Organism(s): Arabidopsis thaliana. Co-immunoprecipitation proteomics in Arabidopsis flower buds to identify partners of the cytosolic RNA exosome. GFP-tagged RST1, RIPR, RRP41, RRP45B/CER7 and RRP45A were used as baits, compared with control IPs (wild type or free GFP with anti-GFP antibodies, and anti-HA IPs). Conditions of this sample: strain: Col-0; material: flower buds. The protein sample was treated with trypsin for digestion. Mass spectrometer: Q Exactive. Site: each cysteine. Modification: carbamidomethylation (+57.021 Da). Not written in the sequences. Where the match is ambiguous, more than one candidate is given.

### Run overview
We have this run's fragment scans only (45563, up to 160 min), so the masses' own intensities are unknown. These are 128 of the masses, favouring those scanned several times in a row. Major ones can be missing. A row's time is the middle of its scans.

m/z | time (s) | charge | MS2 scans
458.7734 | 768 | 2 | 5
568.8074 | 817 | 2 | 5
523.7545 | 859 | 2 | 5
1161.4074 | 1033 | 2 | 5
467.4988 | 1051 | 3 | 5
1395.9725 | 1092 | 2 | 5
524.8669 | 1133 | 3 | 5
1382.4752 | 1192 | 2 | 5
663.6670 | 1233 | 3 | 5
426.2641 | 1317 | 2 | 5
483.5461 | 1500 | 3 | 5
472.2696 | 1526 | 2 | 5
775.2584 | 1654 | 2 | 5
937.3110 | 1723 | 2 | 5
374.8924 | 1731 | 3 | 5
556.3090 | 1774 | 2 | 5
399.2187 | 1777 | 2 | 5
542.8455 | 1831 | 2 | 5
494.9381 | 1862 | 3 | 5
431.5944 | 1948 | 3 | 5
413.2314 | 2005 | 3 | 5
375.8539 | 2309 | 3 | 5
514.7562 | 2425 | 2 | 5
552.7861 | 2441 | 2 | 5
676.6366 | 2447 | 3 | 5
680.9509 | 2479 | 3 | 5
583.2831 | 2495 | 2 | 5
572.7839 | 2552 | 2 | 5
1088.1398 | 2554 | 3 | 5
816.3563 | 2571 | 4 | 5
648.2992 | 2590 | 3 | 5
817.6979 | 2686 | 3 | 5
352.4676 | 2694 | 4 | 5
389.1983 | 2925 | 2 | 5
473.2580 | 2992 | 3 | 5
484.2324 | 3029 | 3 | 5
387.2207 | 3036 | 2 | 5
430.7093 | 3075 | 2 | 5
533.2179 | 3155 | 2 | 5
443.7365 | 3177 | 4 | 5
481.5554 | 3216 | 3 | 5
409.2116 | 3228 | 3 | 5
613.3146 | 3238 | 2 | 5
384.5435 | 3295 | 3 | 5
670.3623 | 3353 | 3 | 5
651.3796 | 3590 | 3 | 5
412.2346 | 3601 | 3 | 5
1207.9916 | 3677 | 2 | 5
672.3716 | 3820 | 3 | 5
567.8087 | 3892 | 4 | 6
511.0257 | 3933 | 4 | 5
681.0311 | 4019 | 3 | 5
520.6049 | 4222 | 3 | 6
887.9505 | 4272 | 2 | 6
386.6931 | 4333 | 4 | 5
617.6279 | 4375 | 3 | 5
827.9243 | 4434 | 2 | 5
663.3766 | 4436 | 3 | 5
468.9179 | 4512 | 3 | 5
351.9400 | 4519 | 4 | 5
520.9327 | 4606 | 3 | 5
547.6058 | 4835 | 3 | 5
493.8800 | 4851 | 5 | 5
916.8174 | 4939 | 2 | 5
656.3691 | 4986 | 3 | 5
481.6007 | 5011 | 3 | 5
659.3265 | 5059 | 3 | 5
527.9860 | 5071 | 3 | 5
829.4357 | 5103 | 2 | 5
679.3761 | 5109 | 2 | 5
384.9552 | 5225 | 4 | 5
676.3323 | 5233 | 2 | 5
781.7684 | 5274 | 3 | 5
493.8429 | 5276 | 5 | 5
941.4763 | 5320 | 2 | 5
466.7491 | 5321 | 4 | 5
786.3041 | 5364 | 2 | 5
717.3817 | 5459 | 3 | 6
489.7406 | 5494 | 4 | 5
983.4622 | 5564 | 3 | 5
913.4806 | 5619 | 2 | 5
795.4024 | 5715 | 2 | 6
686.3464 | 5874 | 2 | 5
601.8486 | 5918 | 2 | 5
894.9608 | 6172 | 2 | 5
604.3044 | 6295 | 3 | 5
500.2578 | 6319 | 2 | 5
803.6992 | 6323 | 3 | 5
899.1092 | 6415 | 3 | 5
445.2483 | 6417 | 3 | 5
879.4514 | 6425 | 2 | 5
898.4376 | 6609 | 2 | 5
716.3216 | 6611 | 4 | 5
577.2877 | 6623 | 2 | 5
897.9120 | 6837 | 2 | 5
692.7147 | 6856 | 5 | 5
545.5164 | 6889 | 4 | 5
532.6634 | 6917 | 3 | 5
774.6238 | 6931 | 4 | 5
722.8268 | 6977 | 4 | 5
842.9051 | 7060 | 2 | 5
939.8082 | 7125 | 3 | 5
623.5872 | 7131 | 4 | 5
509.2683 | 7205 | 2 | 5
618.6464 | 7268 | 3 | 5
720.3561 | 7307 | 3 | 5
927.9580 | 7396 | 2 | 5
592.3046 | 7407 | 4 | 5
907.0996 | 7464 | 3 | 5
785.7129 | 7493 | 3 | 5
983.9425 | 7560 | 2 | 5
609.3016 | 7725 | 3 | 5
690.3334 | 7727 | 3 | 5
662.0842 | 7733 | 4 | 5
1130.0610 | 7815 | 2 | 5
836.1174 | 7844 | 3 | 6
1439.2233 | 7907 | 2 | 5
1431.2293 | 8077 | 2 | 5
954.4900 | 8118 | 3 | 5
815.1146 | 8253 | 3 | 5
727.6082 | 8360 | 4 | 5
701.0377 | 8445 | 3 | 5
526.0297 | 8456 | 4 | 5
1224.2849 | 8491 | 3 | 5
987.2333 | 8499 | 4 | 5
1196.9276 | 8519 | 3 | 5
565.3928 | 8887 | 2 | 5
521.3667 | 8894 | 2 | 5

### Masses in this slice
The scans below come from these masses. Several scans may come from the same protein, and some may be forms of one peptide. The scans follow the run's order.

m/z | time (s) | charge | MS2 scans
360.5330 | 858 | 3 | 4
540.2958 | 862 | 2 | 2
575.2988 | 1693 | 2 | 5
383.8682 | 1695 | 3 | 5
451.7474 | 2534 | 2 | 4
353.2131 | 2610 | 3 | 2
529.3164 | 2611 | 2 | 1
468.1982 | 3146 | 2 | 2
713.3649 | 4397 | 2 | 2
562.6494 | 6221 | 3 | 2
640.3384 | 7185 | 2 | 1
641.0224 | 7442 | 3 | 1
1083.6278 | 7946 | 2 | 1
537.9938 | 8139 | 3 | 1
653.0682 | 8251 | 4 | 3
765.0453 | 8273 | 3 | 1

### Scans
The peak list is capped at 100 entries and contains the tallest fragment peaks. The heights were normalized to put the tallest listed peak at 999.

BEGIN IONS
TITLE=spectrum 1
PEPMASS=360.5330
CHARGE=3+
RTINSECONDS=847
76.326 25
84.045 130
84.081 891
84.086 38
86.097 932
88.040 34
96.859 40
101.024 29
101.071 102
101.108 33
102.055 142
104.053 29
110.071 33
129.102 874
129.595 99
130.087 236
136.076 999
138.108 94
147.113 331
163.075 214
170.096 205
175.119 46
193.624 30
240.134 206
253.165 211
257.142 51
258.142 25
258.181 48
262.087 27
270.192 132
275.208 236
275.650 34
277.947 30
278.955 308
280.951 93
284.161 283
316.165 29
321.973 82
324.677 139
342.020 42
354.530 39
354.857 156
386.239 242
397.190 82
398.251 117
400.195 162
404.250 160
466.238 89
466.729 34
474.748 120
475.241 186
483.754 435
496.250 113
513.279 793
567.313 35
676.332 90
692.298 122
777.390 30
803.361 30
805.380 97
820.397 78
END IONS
Suggested sequence: IRQDYEKK (0.99)
Protein: V-type proton ATPase subunit E1 (VHA-E1, Q39258)
Interpreted peaks: 147.113 -> y1, 275.208 -> y2, 138.108 -> y2²⁺, 404.250 -> y3, 567.313 -> y4, 284.161 -> y4²⁺, 483.754 -> y7²⁺, 270.192 -> b2, 398.251 -> b3, 513.279 -> b4, 257.142 -> b4²⁺, 805.380 -> b6, 129.102 -> y1-H2O, 130.087 -> y1-NH3, 258.181 -> y2-NH3, 129.595 -> y2-NH3²⁺, 386.239 -> y3-H2O, 193.624 -> y3-H2O²⁺, 275.650 -> y4-NH3²⁺, 397.190 -> y6-NH3²⁺, 474.748 -> y7-H2O²⁺, 475.241 -> y7-NH3²⁺, 253.165 -> b2-NH3, 496.250 -> b4-NH3, 777.390 -> a6, 354.530 -> precursor-H2O³⁺, 354.857 -> precursor-NH3³⁺, 400.195 -> internal RQD, 84.045 -> imm(E-H2O), 84.081 -> imm(K-NH3), 86.097 -> imm(L/I), 88.040 -> imm(D), 101.071 -> imm(Q), 101.108 -> imm(K), 102.055 -> imm(E), 136.076 -> imm(Y)

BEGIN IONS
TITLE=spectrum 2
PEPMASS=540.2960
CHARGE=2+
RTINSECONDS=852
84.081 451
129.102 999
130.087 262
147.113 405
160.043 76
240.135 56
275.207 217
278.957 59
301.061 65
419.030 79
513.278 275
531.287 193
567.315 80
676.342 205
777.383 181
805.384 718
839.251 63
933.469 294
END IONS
The same neutral mass as scan 1, in a different charge state and at about the same time. The peaks in common include that scan's b4, b6, y1, y2 and y4.
Suggested sequence: IRQDYEKK (0.98)
Protein: V-type proton ATPase subunit E1 (VHA-E1, Q39258)
Interpreted peaks: 147.113 -> y1, 275.207 -> y2, 567.315 -> y4, 513.278 -> b4, 676.342 -> b5, 805.384 -> b6, 933.469 -> b7, 129.102 -> y1-H2O, 130.087 -> y1-NH3, 531.287 -> precursor-H2O²⁺, 84.081 -> imm(K-NH3)

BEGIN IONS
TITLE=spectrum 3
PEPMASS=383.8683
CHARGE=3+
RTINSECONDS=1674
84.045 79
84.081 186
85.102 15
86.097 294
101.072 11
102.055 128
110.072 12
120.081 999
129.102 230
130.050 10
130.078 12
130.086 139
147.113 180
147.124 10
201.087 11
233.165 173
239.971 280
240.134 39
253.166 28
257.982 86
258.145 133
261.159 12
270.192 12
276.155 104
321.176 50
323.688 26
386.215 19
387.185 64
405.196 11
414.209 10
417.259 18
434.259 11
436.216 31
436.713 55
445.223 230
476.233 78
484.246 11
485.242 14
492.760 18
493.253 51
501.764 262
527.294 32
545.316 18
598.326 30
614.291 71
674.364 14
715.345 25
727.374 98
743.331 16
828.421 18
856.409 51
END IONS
Suggested sequence: FIRQEAEEK (0.99)
Protein: V-type proton ATPase subunit E1 (VHA-E1, Q39258) (or a close relative)
Interpreted peaks: 147.113 -> y1, 276.155 -> y2, 405.196 -> y3, 476.233 -> y4, 445.223 -> y7²⁺, 501.764 -> y8²⁺, 261.159 -> b2, 417.259 -> b3, 545.316 -> b4, 674.364 -> b5, 129.102 -> y1-H2O, 130.086 -> y1-NH3, 258.145 -> y2-H2O, 387.185 -> y3-H2O, 436.216 -> y7-H2O²⁺, 436.713 -> y7-NH3²⁺, 492.760 -> y8-H2O²⁺, 493.253 -> y8-NH3²⁺, 233.165 -> a2, 201.087 -> internal EA, 270.192 -> internal IR, 414.209 -> internal RQE, 485.242 -> internal RQEA, 527.294 -> internal IRQE, 84.045 -> imm(E-H2O), 84.081 -> imm(K-NH3), 86.097 -> imm(L/I), 101.072 -> imm(Q), 102.055 -> imm(E), 120.081 -> imm(F)

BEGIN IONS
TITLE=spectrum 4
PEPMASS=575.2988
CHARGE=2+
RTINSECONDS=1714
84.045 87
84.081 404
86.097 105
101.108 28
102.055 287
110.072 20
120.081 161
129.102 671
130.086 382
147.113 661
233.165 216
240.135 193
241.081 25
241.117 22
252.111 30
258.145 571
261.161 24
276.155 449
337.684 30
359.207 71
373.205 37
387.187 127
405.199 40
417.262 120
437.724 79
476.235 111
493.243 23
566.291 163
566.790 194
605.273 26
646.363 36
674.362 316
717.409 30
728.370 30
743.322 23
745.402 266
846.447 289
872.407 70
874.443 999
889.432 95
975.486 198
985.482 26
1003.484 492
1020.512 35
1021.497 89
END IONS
Same neutral mass as scan 3, at another charge. Shared peaks include that scan's b2, b3, b5, y1, y2, y3 and y4.
Suggested sequence: FIRQEAEEK (0.99)
Protein: V-type proton ATPase subunit E1 (VHA-E1, Q39258) (or a close relative)
Interpreted peaks: 147.113 -> y1, 276.155 -> y2, 405.199 -> y3, 476.235 -> y4, 605.273 -> y5, 889.432 -> y7, 261.161 -> b2, 417.262 -> b3, 674.362 -> b5, 337.684 -> b5²⁺, 745.402 -> b6, 373.205 -> b6²⁺, 874.443 -> b7, 437.724 -> b7²⁺, 1003.484 -> b8, 129.102 -> y1-H2O, 130.086 -> y1-NH3, 258.145 -> y2-H2O, 387.187 -> y3-H2O, 872.407 -> y7-NH3, 728.370 -> b6-NH3, 985.482 -> b8-H2O, 493.243 -> b8-H2O²⁺, 233.165 -> a2, 646.363 -> a5, 717.409 -> a6, 846.447 -> a7, 975.486 -> a8, 566.291 -> precursor-H2O²⁺, 566.790 -> precursor-NH3²⁺, 84.045 -> imm(E-H2O), 84.081 -> imm(K-NH3), 86.097 -> imm(L/I), 101.108 -> imm(K), 102.055 -> imm(E), 120.081 -> imm(F)

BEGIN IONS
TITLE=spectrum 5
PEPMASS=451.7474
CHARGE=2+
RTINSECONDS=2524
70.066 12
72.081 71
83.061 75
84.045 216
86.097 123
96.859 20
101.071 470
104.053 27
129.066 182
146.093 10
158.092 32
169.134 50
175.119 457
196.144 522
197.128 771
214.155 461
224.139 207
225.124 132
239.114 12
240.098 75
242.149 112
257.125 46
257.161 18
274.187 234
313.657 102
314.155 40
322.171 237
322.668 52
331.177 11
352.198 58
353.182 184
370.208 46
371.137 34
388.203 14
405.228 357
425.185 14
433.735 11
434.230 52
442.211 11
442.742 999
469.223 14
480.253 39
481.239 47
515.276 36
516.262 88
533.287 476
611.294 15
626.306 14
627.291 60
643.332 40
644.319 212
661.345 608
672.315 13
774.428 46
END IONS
Suggested sequence: QIQQMVR (0.99)
Protein: V-type proton ATPase subunit E1 (VHA-E1, Q39258) (or a close relative)
Interpreted peaks: 175.119 -> y1, 274.187 -> y2, 405.228 -> y3, 533.287 -> y4, 661.345 -> y5, 331.177 -> y5²⁺, 774.428 -> y6, 242.149 -> b2, 370.208 -> b3, 158.092 -> y1-NH3, 257.161 -> y2-NH3, 388.203 -> y3-NH3, 515.276 -> y4-H2O, 516.262 -> y4-NH3, 644.319 -> y5-NH3, 224.139 -> b2-H2O, 225.124 -> b2-NH3, 352.198 -> b3-H2O, 353.182 -> b3-NH3, 480.253 -> b4-H2O, 481.239 -> b4-NH3, 611.294 -> b5-H2O, 101.071 -> a1, 214.155 -> a2, 442.742 -> precursor-H2O²⁺, 257.125 -> internal QQ, 72.081 -> imm(V), 84.045 -> imm(Q-NH3), 86.097 -> imm(L/I), 104.053 -> imm(M)

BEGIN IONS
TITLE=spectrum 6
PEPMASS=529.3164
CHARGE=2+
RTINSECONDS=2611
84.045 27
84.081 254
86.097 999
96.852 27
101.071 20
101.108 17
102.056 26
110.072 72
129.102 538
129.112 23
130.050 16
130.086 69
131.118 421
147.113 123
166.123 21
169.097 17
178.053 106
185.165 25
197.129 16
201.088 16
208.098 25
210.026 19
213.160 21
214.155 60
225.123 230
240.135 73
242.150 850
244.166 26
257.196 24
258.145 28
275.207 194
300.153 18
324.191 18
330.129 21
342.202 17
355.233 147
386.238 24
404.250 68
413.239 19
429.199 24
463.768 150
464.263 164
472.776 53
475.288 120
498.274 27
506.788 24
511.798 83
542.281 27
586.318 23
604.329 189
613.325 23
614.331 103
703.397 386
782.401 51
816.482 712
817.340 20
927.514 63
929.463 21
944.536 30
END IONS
Suggested sequence: LQLVEAEKK (0.99)
Protein: V-type proton ATPase subunit E1 (VHA-E1, Q39258) (or a close relative)
Interpreted peaks: 147.113 -> y1, 275.207 -> y2, 404.250 -> y3, 475.288 -> y4, 604.329 -> y5, 703.397 -> y6, 816.482 -> y7, 944.536 -> y8, 472.776 -> y8²⁺, 242.150 -> b2, 355.233 -> b3, 129.102 -> y1-H2O, 130.086 -> y1-NH3, 257.196 -> y2-H2O, 386.238 -> y3-H2O, 586.318 -> y5-H2O, 927.514 -> y8-NH3, 463.768 -> y8-H2O²⁺, 464.263 -> y8-NH3²⁺, 225.123 -> b2-NH3, 214.155 -> a2, 185.165 -> internal LV-CO, 201.088 -> internal EA, 213.160 -> internal LV, 240.135 -> internal EK-H2O, 258.145 -> internal EK, 300.153 -> internal VEA, 324.191 -> internal LVE-H2O, 330.129 -> internal EAE, 342.202 -> internal LVE, 413.239 -> internal LVEA, 429.199 -> internal VEAE, 84.045 -> imm(E-H2O), 84.081 -> imm(K-NH3), 86.097 -> imm(L/I), 101.071 -> imm(Q), 101.108 -> imm(K), 102.056 -> imm(E)

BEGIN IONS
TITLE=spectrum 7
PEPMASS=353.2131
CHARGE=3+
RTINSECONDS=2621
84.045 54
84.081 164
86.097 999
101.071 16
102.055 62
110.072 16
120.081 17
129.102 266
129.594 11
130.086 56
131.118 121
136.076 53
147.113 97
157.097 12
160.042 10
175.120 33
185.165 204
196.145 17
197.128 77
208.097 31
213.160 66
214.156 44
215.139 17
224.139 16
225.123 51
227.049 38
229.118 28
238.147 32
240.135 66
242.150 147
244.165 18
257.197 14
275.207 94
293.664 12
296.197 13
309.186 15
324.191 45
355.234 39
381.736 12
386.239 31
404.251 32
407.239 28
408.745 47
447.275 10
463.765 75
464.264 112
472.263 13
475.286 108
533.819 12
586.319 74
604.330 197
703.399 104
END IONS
Same neutral mass as scan 6, at another charge and at about the same time. Recurring here: that scan's b2, b3, y1, y2, y3, y4, y5 and y6.
Suggested sequence: LQLVEAEKK (0.99)
Protein: V-type proton ATPase subunit E1 (VHA-E1, Q39258) (or a close relative)
Interpreted peaks: 147.113 -> y1, 275.207 -> y2, 404.251 -> y3, 475.286 -> y4, 238.147 -> y4²⁺, 604.330 -> y5, 703.399 -> y6, 408.745 -> y7²⁺, 242.150 -> b2, 355.234 -> b3, 129.102 -> y1-H2O, 130.086 -> y1-NH3, 257.197 -> y2-H2O, 129.594 -> y2-NH3²⁺, 386.239 -> y3-H2O, 586.319 -> y5-H2O, 293.664 -> y5-H2O²⁺, 463.765 -> y8-H2O²⁺, 464.264 -> y8-NH3²⁺, 224.139 -> b2-H2O, 225.123 -> b2-NH3, 214.156 -> a2, 185.165 -> internal LV-CO, 213.160 -> internal LV, 229.118 -> internal VE, 84.045 -> imm(E-H2O), 84.081 -> imm(K-NH3), 86.097 -> imm(L/I), 101.071 -> imm(Q), 102.055 -> imm(E)

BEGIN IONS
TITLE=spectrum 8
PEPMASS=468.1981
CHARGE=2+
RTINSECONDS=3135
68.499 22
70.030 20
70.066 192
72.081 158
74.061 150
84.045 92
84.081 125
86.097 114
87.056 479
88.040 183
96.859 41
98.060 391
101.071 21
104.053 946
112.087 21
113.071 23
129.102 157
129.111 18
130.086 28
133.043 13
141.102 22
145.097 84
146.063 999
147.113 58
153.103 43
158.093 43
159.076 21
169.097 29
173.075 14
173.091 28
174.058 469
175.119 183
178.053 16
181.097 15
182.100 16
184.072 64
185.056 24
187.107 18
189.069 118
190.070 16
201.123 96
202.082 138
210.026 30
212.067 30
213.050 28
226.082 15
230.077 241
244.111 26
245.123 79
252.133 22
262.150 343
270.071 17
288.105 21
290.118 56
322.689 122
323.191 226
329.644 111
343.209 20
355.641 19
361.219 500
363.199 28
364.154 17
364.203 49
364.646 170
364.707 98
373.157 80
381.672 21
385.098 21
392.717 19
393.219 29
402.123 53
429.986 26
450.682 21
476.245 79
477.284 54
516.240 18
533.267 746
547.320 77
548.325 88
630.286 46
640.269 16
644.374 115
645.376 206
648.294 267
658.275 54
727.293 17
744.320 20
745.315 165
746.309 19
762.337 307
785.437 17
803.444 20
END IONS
Suggested sequence: [+42.0106]-MNDGDVSR (0.99)
Protein: V-type proton ATPase subunit E1 (VHA-E1, Q39258)
Interpreted peaks: 175.119 -> y1, 262.150 -> y2, 361.219 -> y3, 476.245 -> y4, 533.267 -> y5, 648.294 -> y6, 762.337 -> y7, 381.672 -> y7²⁺, 174.058 -> b1, 158.093 -> y1-NH3, 245.123 -> y2-NH3, 343.209 -> y3-H2O, 516.240 -> y5-NH3, 630.286 -> y6-H2O, 744.320 -> y7-H2O, 745.315 -> y7-NH3, 373.157 -> y7-NH3²⁺, 146.063 -> a1, 169.097 -> internal VS-H2O, 187.107 -> internal VS, 202.082 -> internal ND-CO, 230.077 -> internal ND, 402.123 -> internal NDGD, 72.081 -> imm(V), 87.056 -> imm(N), 88.040 -> imm(D), 104.053 -> imm(M), 112.087 -> imm(R-NH3)
Probable second peptide in the scan: MGTPALTSR/2 at m/z 467.24, with 189.069 -> b2, 290.118 -> b3, 363.199 -> y3, 547.320 -> y5, 644.374 -> y6

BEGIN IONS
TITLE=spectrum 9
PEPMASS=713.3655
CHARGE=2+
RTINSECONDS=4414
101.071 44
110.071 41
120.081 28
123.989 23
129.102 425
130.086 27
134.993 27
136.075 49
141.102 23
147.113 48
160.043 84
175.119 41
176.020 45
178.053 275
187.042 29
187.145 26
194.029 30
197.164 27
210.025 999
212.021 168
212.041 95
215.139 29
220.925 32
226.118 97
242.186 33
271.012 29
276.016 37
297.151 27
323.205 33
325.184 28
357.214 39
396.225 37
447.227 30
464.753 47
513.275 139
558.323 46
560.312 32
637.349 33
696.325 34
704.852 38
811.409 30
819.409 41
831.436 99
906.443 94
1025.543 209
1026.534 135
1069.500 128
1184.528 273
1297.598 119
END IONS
Suggested sequence: KIDYSMQLNASR (0.90)
Protein: V-type proton ATPase subunit E1 (VHA-E1, Q39258) (or a close relative)
Interpreted peaks: 175.119 -> y1, 447.227 -> y4, 560.312 -> y5, 819.409 -> y7, 906.443 -> y8, 1069.500 -> y9, 1184.528 -> y10, 1297.598 -> y11, 242.186 -> b2, 357.214 -> b3, 704.852 -> precursor-NH3²⁺, 101.071 -> imm(Q), 136.075 -> imm(Y)

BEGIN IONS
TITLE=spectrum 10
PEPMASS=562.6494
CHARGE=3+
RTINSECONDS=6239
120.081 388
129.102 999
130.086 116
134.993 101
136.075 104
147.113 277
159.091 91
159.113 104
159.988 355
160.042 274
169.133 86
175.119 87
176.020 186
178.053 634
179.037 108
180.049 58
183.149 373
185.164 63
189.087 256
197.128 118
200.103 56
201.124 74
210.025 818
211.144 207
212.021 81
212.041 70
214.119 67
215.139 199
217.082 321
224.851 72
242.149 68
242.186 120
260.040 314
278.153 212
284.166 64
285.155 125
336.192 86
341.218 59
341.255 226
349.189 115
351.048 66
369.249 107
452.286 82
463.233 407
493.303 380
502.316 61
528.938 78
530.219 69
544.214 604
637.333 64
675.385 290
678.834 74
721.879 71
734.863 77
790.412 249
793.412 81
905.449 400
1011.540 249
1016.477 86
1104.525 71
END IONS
Suggested sequence: IKVLQAQDDIVNAMK (0.99)
Protein: V-type proton ATPase subunit E1 (VHA-E1, Q39258) (or a close relative)
Interpreted peaks: 147.113 -> y1, 278.153 -> y2, 349.189 -> y3, 463.233 -> y4, 675.385 -> y6, 790.412 -> y7, 1104.525 -> y10, 242.186 -> b2, 341.255 -> b3, 1011.540 -> b9, 129.102 -> y1-H2O, 130.086 -> y1-NH3, 1016.477 -> y9-NH3, 285.155 -> internal VNA, 341.218 -> internal VLQ

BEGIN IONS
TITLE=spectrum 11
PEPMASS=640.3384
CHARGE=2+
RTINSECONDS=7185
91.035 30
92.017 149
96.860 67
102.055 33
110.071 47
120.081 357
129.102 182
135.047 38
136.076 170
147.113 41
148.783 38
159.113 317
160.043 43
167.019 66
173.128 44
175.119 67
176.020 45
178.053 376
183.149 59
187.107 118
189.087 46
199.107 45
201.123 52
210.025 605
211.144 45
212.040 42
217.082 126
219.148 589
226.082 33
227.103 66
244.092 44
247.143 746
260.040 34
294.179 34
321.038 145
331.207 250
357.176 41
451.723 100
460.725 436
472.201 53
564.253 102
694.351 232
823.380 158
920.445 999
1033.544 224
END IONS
Suggested sequence: FVLPETFDGVR (0.99)
Protein: Glucomannan 4-beta-mannosyltransferase 2 (CSLA2, Q9FNI7)
Interpreted peaks: 175.119 -> y1, 331.207 -> y3, 694.351 -> y6, 920.445 -> y8, 460.725 -> y8²⁺, 247.143 -> b2, 451.723 -> y8-H2O²⁺, 219.148 -> a2, 183.149 -> internal LP-CO, 199.107 -> internal PE-CO, 211.144 -> internal LP, 227.103 -> internal PE, 102.055 -> imm(E), 120.081 -> imm(F)

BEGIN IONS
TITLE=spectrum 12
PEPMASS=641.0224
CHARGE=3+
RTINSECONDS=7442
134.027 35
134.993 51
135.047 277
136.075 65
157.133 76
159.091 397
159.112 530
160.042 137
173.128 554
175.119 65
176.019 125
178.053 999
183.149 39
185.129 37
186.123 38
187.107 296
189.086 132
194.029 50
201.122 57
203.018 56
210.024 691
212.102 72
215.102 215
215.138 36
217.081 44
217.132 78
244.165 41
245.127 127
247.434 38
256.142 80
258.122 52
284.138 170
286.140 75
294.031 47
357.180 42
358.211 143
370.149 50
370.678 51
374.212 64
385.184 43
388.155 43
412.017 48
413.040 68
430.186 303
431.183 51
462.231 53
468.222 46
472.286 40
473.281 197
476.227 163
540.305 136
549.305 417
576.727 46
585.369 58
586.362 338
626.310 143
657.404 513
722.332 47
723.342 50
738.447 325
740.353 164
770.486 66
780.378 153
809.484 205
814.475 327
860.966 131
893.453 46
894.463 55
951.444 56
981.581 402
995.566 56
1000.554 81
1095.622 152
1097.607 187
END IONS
Suggested sequence: SIPFLMHNPNIALVQAR (0.99)
Protein: Glucomannan 4-beta-mannosyltransferase 2 (CSLA2, Q9FNI7)
Interpreted peaks: 175.119 -> y1, 374.212 -> y3, 473.281 -> y4, 586.362 -> y5, 657.404 -> y6, 770.486 -> y7, 981.581 -> y9, 1095.622 -> y10, 860.966 -> y15²⁺, 201.122 -> b2, 173.128 -> a2, 358.211 -> internal IPF, 626.310 -> internal PFLMH, 740.353 -> internal PFLMHN
Probable second peptide in the scan: AIPWTQLSPIR/2 at m/z 641.37, with 185.129 -> b2, 472.286 -> y4, 585.369 -> y5, 814.475 -> y7, 1000.554 -> y8, 1097.607 -> y9

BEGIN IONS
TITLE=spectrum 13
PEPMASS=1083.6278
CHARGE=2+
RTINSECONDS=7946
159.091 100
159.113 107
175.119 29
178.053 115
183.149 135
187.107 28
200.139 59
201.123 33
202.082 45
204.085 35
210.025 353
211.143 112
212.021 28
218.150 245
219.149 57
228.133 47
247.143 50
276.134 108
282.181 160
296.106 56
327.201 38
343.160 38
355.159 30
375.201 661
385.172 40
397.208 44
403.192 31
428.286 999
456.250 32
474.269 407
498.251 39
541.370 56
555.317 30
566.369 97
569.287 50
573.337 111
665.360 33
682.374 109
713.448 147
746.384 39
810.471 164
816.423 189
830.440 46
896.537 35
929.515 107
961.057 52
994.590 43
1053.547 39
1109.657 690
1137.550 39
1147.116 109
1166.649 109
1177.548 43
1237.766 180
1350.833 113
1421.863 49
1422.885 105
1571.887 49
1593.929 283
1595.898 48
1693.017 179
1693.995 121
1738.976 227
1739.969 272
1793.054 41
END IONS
Suggested sequence: VFQVVGDALKPALDTALPIAK (0.99)
Protein: Calcium sensing receptor, chloroplastic (CAS, Q9FN48)
Interpreted peaks: 218.150 -> y2, 428.286 -> y4, 541.370 -> y5, 713.448 -> y7, 1109.657 -> y11, 1237.766 -> y12, 1350.833 -> y13, 1421.863 -> y14, 1593.929 -> y16, 896.537 -> y18²⁺, 247.143 -> b2, 375.201 -> b3, 474.269 -> b4, 573.337 -> b5, 816.423 -> b8, 929.515 -> b9, 1738.976 -> b17, 200.139 -> y2-H2O, 201.123 -> y2-NH3, 810.471 -> y8-H2O, 994.590 -> y10-H2O, 219.149 -> a2, 183.149 -> internal LP-CO, 211.143 -> internal LP, 228.133 -> internal QV, 276.134 -> internal FQ, 282.181 -> internal PAL, 327.201 -> internal QVV, 343.160 -> internal VGDA, 397.208 -> internal PALD, 498.251 -> internal PALDT, 1739.969 -> b17 iso1

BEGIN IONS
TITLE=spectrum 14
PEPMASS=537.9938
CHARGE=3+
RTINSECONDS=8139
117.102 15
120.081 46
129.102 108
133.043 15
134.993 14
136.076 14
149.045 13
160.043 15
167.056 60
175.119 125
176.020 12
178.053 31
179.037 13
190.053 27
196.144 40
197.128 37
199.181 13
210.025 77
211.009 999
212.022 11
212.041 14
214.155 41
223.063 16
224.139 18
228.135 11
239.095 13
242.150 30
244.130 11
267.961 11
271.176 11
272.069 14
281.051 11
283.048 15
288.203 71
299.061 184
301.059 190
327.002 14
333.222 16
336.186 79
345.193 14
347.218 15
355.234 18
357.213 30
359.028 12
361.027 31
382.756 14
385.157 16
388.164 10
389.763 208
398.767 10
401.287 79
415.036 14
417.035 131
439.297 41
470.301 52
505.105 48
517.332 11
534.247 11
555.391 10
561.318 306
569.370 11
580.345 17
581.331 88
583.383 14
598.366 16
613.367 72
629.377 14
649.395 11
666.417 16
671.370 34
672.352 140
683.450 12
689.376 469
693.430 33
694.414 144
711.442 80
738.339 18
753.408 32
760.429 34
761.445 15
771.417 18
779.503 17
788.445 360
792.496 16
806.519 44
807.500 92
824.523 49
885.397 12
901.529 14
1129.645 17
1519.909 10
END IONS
Suggested sequence: QLLKDLIVQCLLR (0.99)
Protein: V-type proton ATPase subunit E1 (VHA-E1, Q39258)
Interpreted peaks: 175.119 -> y1, 288.203 -> y2, 401.287 -> y3, 561.318 -> y4, 689.376 -> y5, 345.193 -> y5²⁺, 788.445 -> y6, 901.529 -> y7, 1129.645 -> y9, 629.377 -> y10²⁺, 242.150 -> b2, 355.234 -> b3, 711.442 -> b6, 824.523 -> b7, 271.176 -> y2-NH3, 672.352 -> y5-NH3, 771.417 -> y6-NH3, 224.139 -> b2-H2O, 580.345 -> b5-H2O, 581.331 -> b5-NH3, 693.430 -> b6-H2O, 694.414 -> b6-NH3, 347.218 -> b6-H2O²⁺, 806.519 -> b7-H2O, 807.500 -> b7-NH3, 214.155 -> a2, 228.135 -> internal VQ, 244.130 -> internal KD, 357.213 -> internal LKD, 388.164 -> internal VQC, 133.043 -> imm(C(cam))

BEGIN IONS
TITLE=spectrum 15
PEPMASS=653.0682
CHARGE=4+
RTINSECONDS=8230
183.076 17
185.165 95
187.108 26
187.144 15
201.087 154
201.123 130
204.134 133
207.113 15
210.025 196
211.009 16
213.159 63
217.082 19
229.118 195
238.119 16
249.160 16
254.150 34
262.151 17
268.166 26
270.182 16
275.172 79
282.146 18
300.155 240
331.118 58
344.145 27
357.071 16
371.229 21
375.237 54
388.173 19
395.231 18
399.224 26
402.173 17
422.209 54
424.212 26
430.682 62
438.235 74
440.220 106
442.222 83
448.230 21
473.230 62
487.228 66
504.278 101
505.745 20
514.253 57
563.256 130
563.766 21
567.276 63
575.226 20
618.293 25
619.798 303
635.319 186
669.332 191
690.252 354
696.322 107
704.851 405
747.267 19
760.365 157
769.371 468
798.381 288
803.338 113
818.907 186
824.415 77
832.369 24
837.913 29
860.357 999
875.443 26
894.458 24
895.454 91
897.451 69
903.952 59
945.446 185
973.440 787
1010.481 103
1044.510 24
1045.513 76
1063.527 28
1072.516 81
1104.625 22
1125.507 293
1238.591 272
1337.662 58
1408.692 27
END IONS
Suggested sequence: CREEDLGLVEAVLDDAKEEYAGK (0.99)
Protein: V-type proton ATPase subunit E1 (VHA-E1, Q39258)
Interpreted peaks: 204.134 -> y2, 275.172 -> y3, 438.235 -> y4, 567.276 -> y5, 696.322 -> y6, 824.415 -> y7, 895.454 -> y8, 448.230 -> y8²⁺, 1010.481 -> y9, 505.745 -> y9²⁺, 1125.507 -> y10, 563.256 -> y10²⁺, 1238.591 -> y11, 619.798 -> y11²⁺, 1337.662 -> y12, 669.332 -> y12²⁺, 1408.692 -> y13, 704.851 -> y13²⁺, 769.371 -> y14²⁺, 818.907 -> y15²⁺, 875.443 -> y16²⁺, 903.952 -> y17²⁺, 575.226 -> b4, 690.252 -> b5, 803.338 -> b6, 402.173 -> b6²⁺, 860.357 -> b7, 430.682 -> b7²⁺, 973.440 -> b8, 487.228 -> b8²⁺, 1072.516 -> b9, 187.108 -> y2-NH3, 760.365 -> y14-H2O²⁺, 945.446 -> a8, 1044.510 -> a9, 183.076 -> internal EA-H2O, 185.165 -> internal LV-CO, 201.087 -> internal EA, 201.123 -> internal DL-CO, 213.159 -> internal LV, 229.118 -> internal DL, 270.182 -> internal GLV, 282.146 -> internal VEA-H2O, 300.155 -> internal VEA, 344.145 -> internal LDD, 399.224 -> internal DLGL

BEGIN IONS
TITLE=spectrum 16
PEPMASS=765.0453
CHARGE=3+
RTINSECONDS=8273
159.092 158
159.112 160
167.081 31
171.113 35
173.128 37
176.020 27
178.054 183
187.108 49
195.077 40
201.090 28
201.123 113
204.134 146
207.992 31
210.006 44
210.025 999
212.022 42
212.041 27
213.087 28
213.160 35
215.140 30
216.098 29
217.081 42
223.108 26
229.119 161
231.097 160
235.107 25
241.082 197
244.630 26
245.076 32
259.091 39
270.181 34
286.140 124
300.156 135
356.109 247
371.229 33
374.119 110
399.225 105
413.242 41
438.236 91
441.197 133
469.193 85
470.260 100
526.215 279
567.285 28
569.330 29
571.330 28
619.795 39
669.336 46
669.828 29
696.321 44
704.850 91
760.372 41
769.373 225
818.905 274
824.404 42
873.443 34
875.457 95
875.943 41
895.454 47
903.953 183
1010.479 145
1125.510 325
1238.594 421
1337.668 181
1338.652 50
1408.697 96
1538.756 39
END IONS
Against scan 15, the neutral mass is about 316.13 Da lighter. The peaks in common include that scan's y12, y12²⁺, y13, y13²⁺, y14²⁺, y15²⁺, y16²⁺ and y17²⁺. Moved by the same mass: scan 15's b4 to 259.091 (b2 here), b5 to 374.119 (b3 here).
Suggested sequence: EEDLGLVEAVLDDAKEEYAGK (0.90)
Protein: V-type proton ATPase subunit E1 (VHA-E1, Q39258)
Interpreted peaks: 204.134 -> y2, 438.236 -> y4, 567.285 -> y5, 696.321 -> y6, 824.404 -> y7, 895.454 -> y8, 1010.479 -> y9, 1125.510 -> y10, 1238.594 -> y11, 619.795 -> y11²⁺, 1337.668 -> y12, 669.336 -> y12²⁺, 1408.697 -> y13, 704.850 -> y13²⁺, 769.373 -> y14²⁺, 818.905 -> y15²⁺, 875.457 -> y16²⁺, 903.953 -> y17²⁺, 259.091 -> b2, 374.119 -> b3, 187.108 -> y2-NH3, 760.372 -> y14-H2O²⁺, 241.082 -> b2-H2O, 356.109 -> b3-H2O, 469.193 -> b4-H2O, 526.215 -> b5-H2O, 231.097 -> a2, 171.113 -> internal LG, 201.123 -> internal DL-CO, 213.160 -> internal LV, 217.081 -> internal ED-CO, 229.119 -> internal DL, 235.107 -> internal YA, 245.076 -> internal ED, 270.181 -> internal GLV, 286.140 -> internal DLG, 300.156 -> internal VEA, 399.225 -> internal DLGL, 413.242 -> internal LVEA

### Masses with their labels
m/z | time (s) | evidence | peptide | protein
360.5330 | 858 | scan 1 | IRQDYEKK | VHA-E1
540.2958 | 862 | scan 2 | IRQDYEKK | VHA-E1
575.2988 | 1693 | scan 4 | FIRQEAEEK | VHA-E1 (or a close relative)
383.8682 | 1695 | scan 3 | FIRQEAEEK | VHA-E1 (or a close relative)
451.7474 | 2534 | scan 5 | QIQQMVR | VHA-E1 (or a close relative)
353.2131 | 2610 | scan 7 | LQLVEAEKK | VHA-E1 (or a close relative)
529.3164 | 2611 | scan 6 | LQLVEAEKK | VHA-E1 (or a close relative)
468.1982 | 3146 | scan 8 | [+42.0106]-MNDGDVSR | VHA-E1
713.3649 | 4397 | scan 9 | KIDYSMQLNASR | VHA-E1 (or a close relative)
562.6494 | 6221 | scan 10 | IKVLQAQDDIVNAMK | VHA-E1 (or a close relative)
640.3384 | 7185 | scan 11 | FVLPETFDGVR | CSLA2
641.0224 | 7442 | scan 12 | SIPFLMHNPNIALVQAR | CSLA2
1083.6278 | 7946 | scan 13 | VFQVVGDALKPALDTALPIAK | CAS
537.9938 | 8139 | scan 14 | QLLKDLIVQCLLR | VHA-E1
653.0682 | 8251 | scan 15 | CREEDLGLVEAVLDDAKEEYAGK | VHA-E1
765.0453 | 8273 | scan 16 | EEDLGLVEAVLDDAKEEYAGK | VHA-E1

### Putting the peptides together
- Scans 1, 2, 3, 4, 5, 6, 7, 8, 9, 10, 14, 15 and 16: 10 peptides of V-type proton ATPase subunit E1 (VHA-E1, Q39258). These scans cover residues 1-24, 41-49, 51-58, 67-93, 112-124 and 134-156 of its 230 residues. 5 of the peptides could also come from a close relative.
- Scans 11 and 12: 2 peptides of Glucomannan 4-beta-mannosyltransferase 2 (CSLA2, Q9FNI7). These scans cover residues 8-18 and 208-224 of its 534 residues.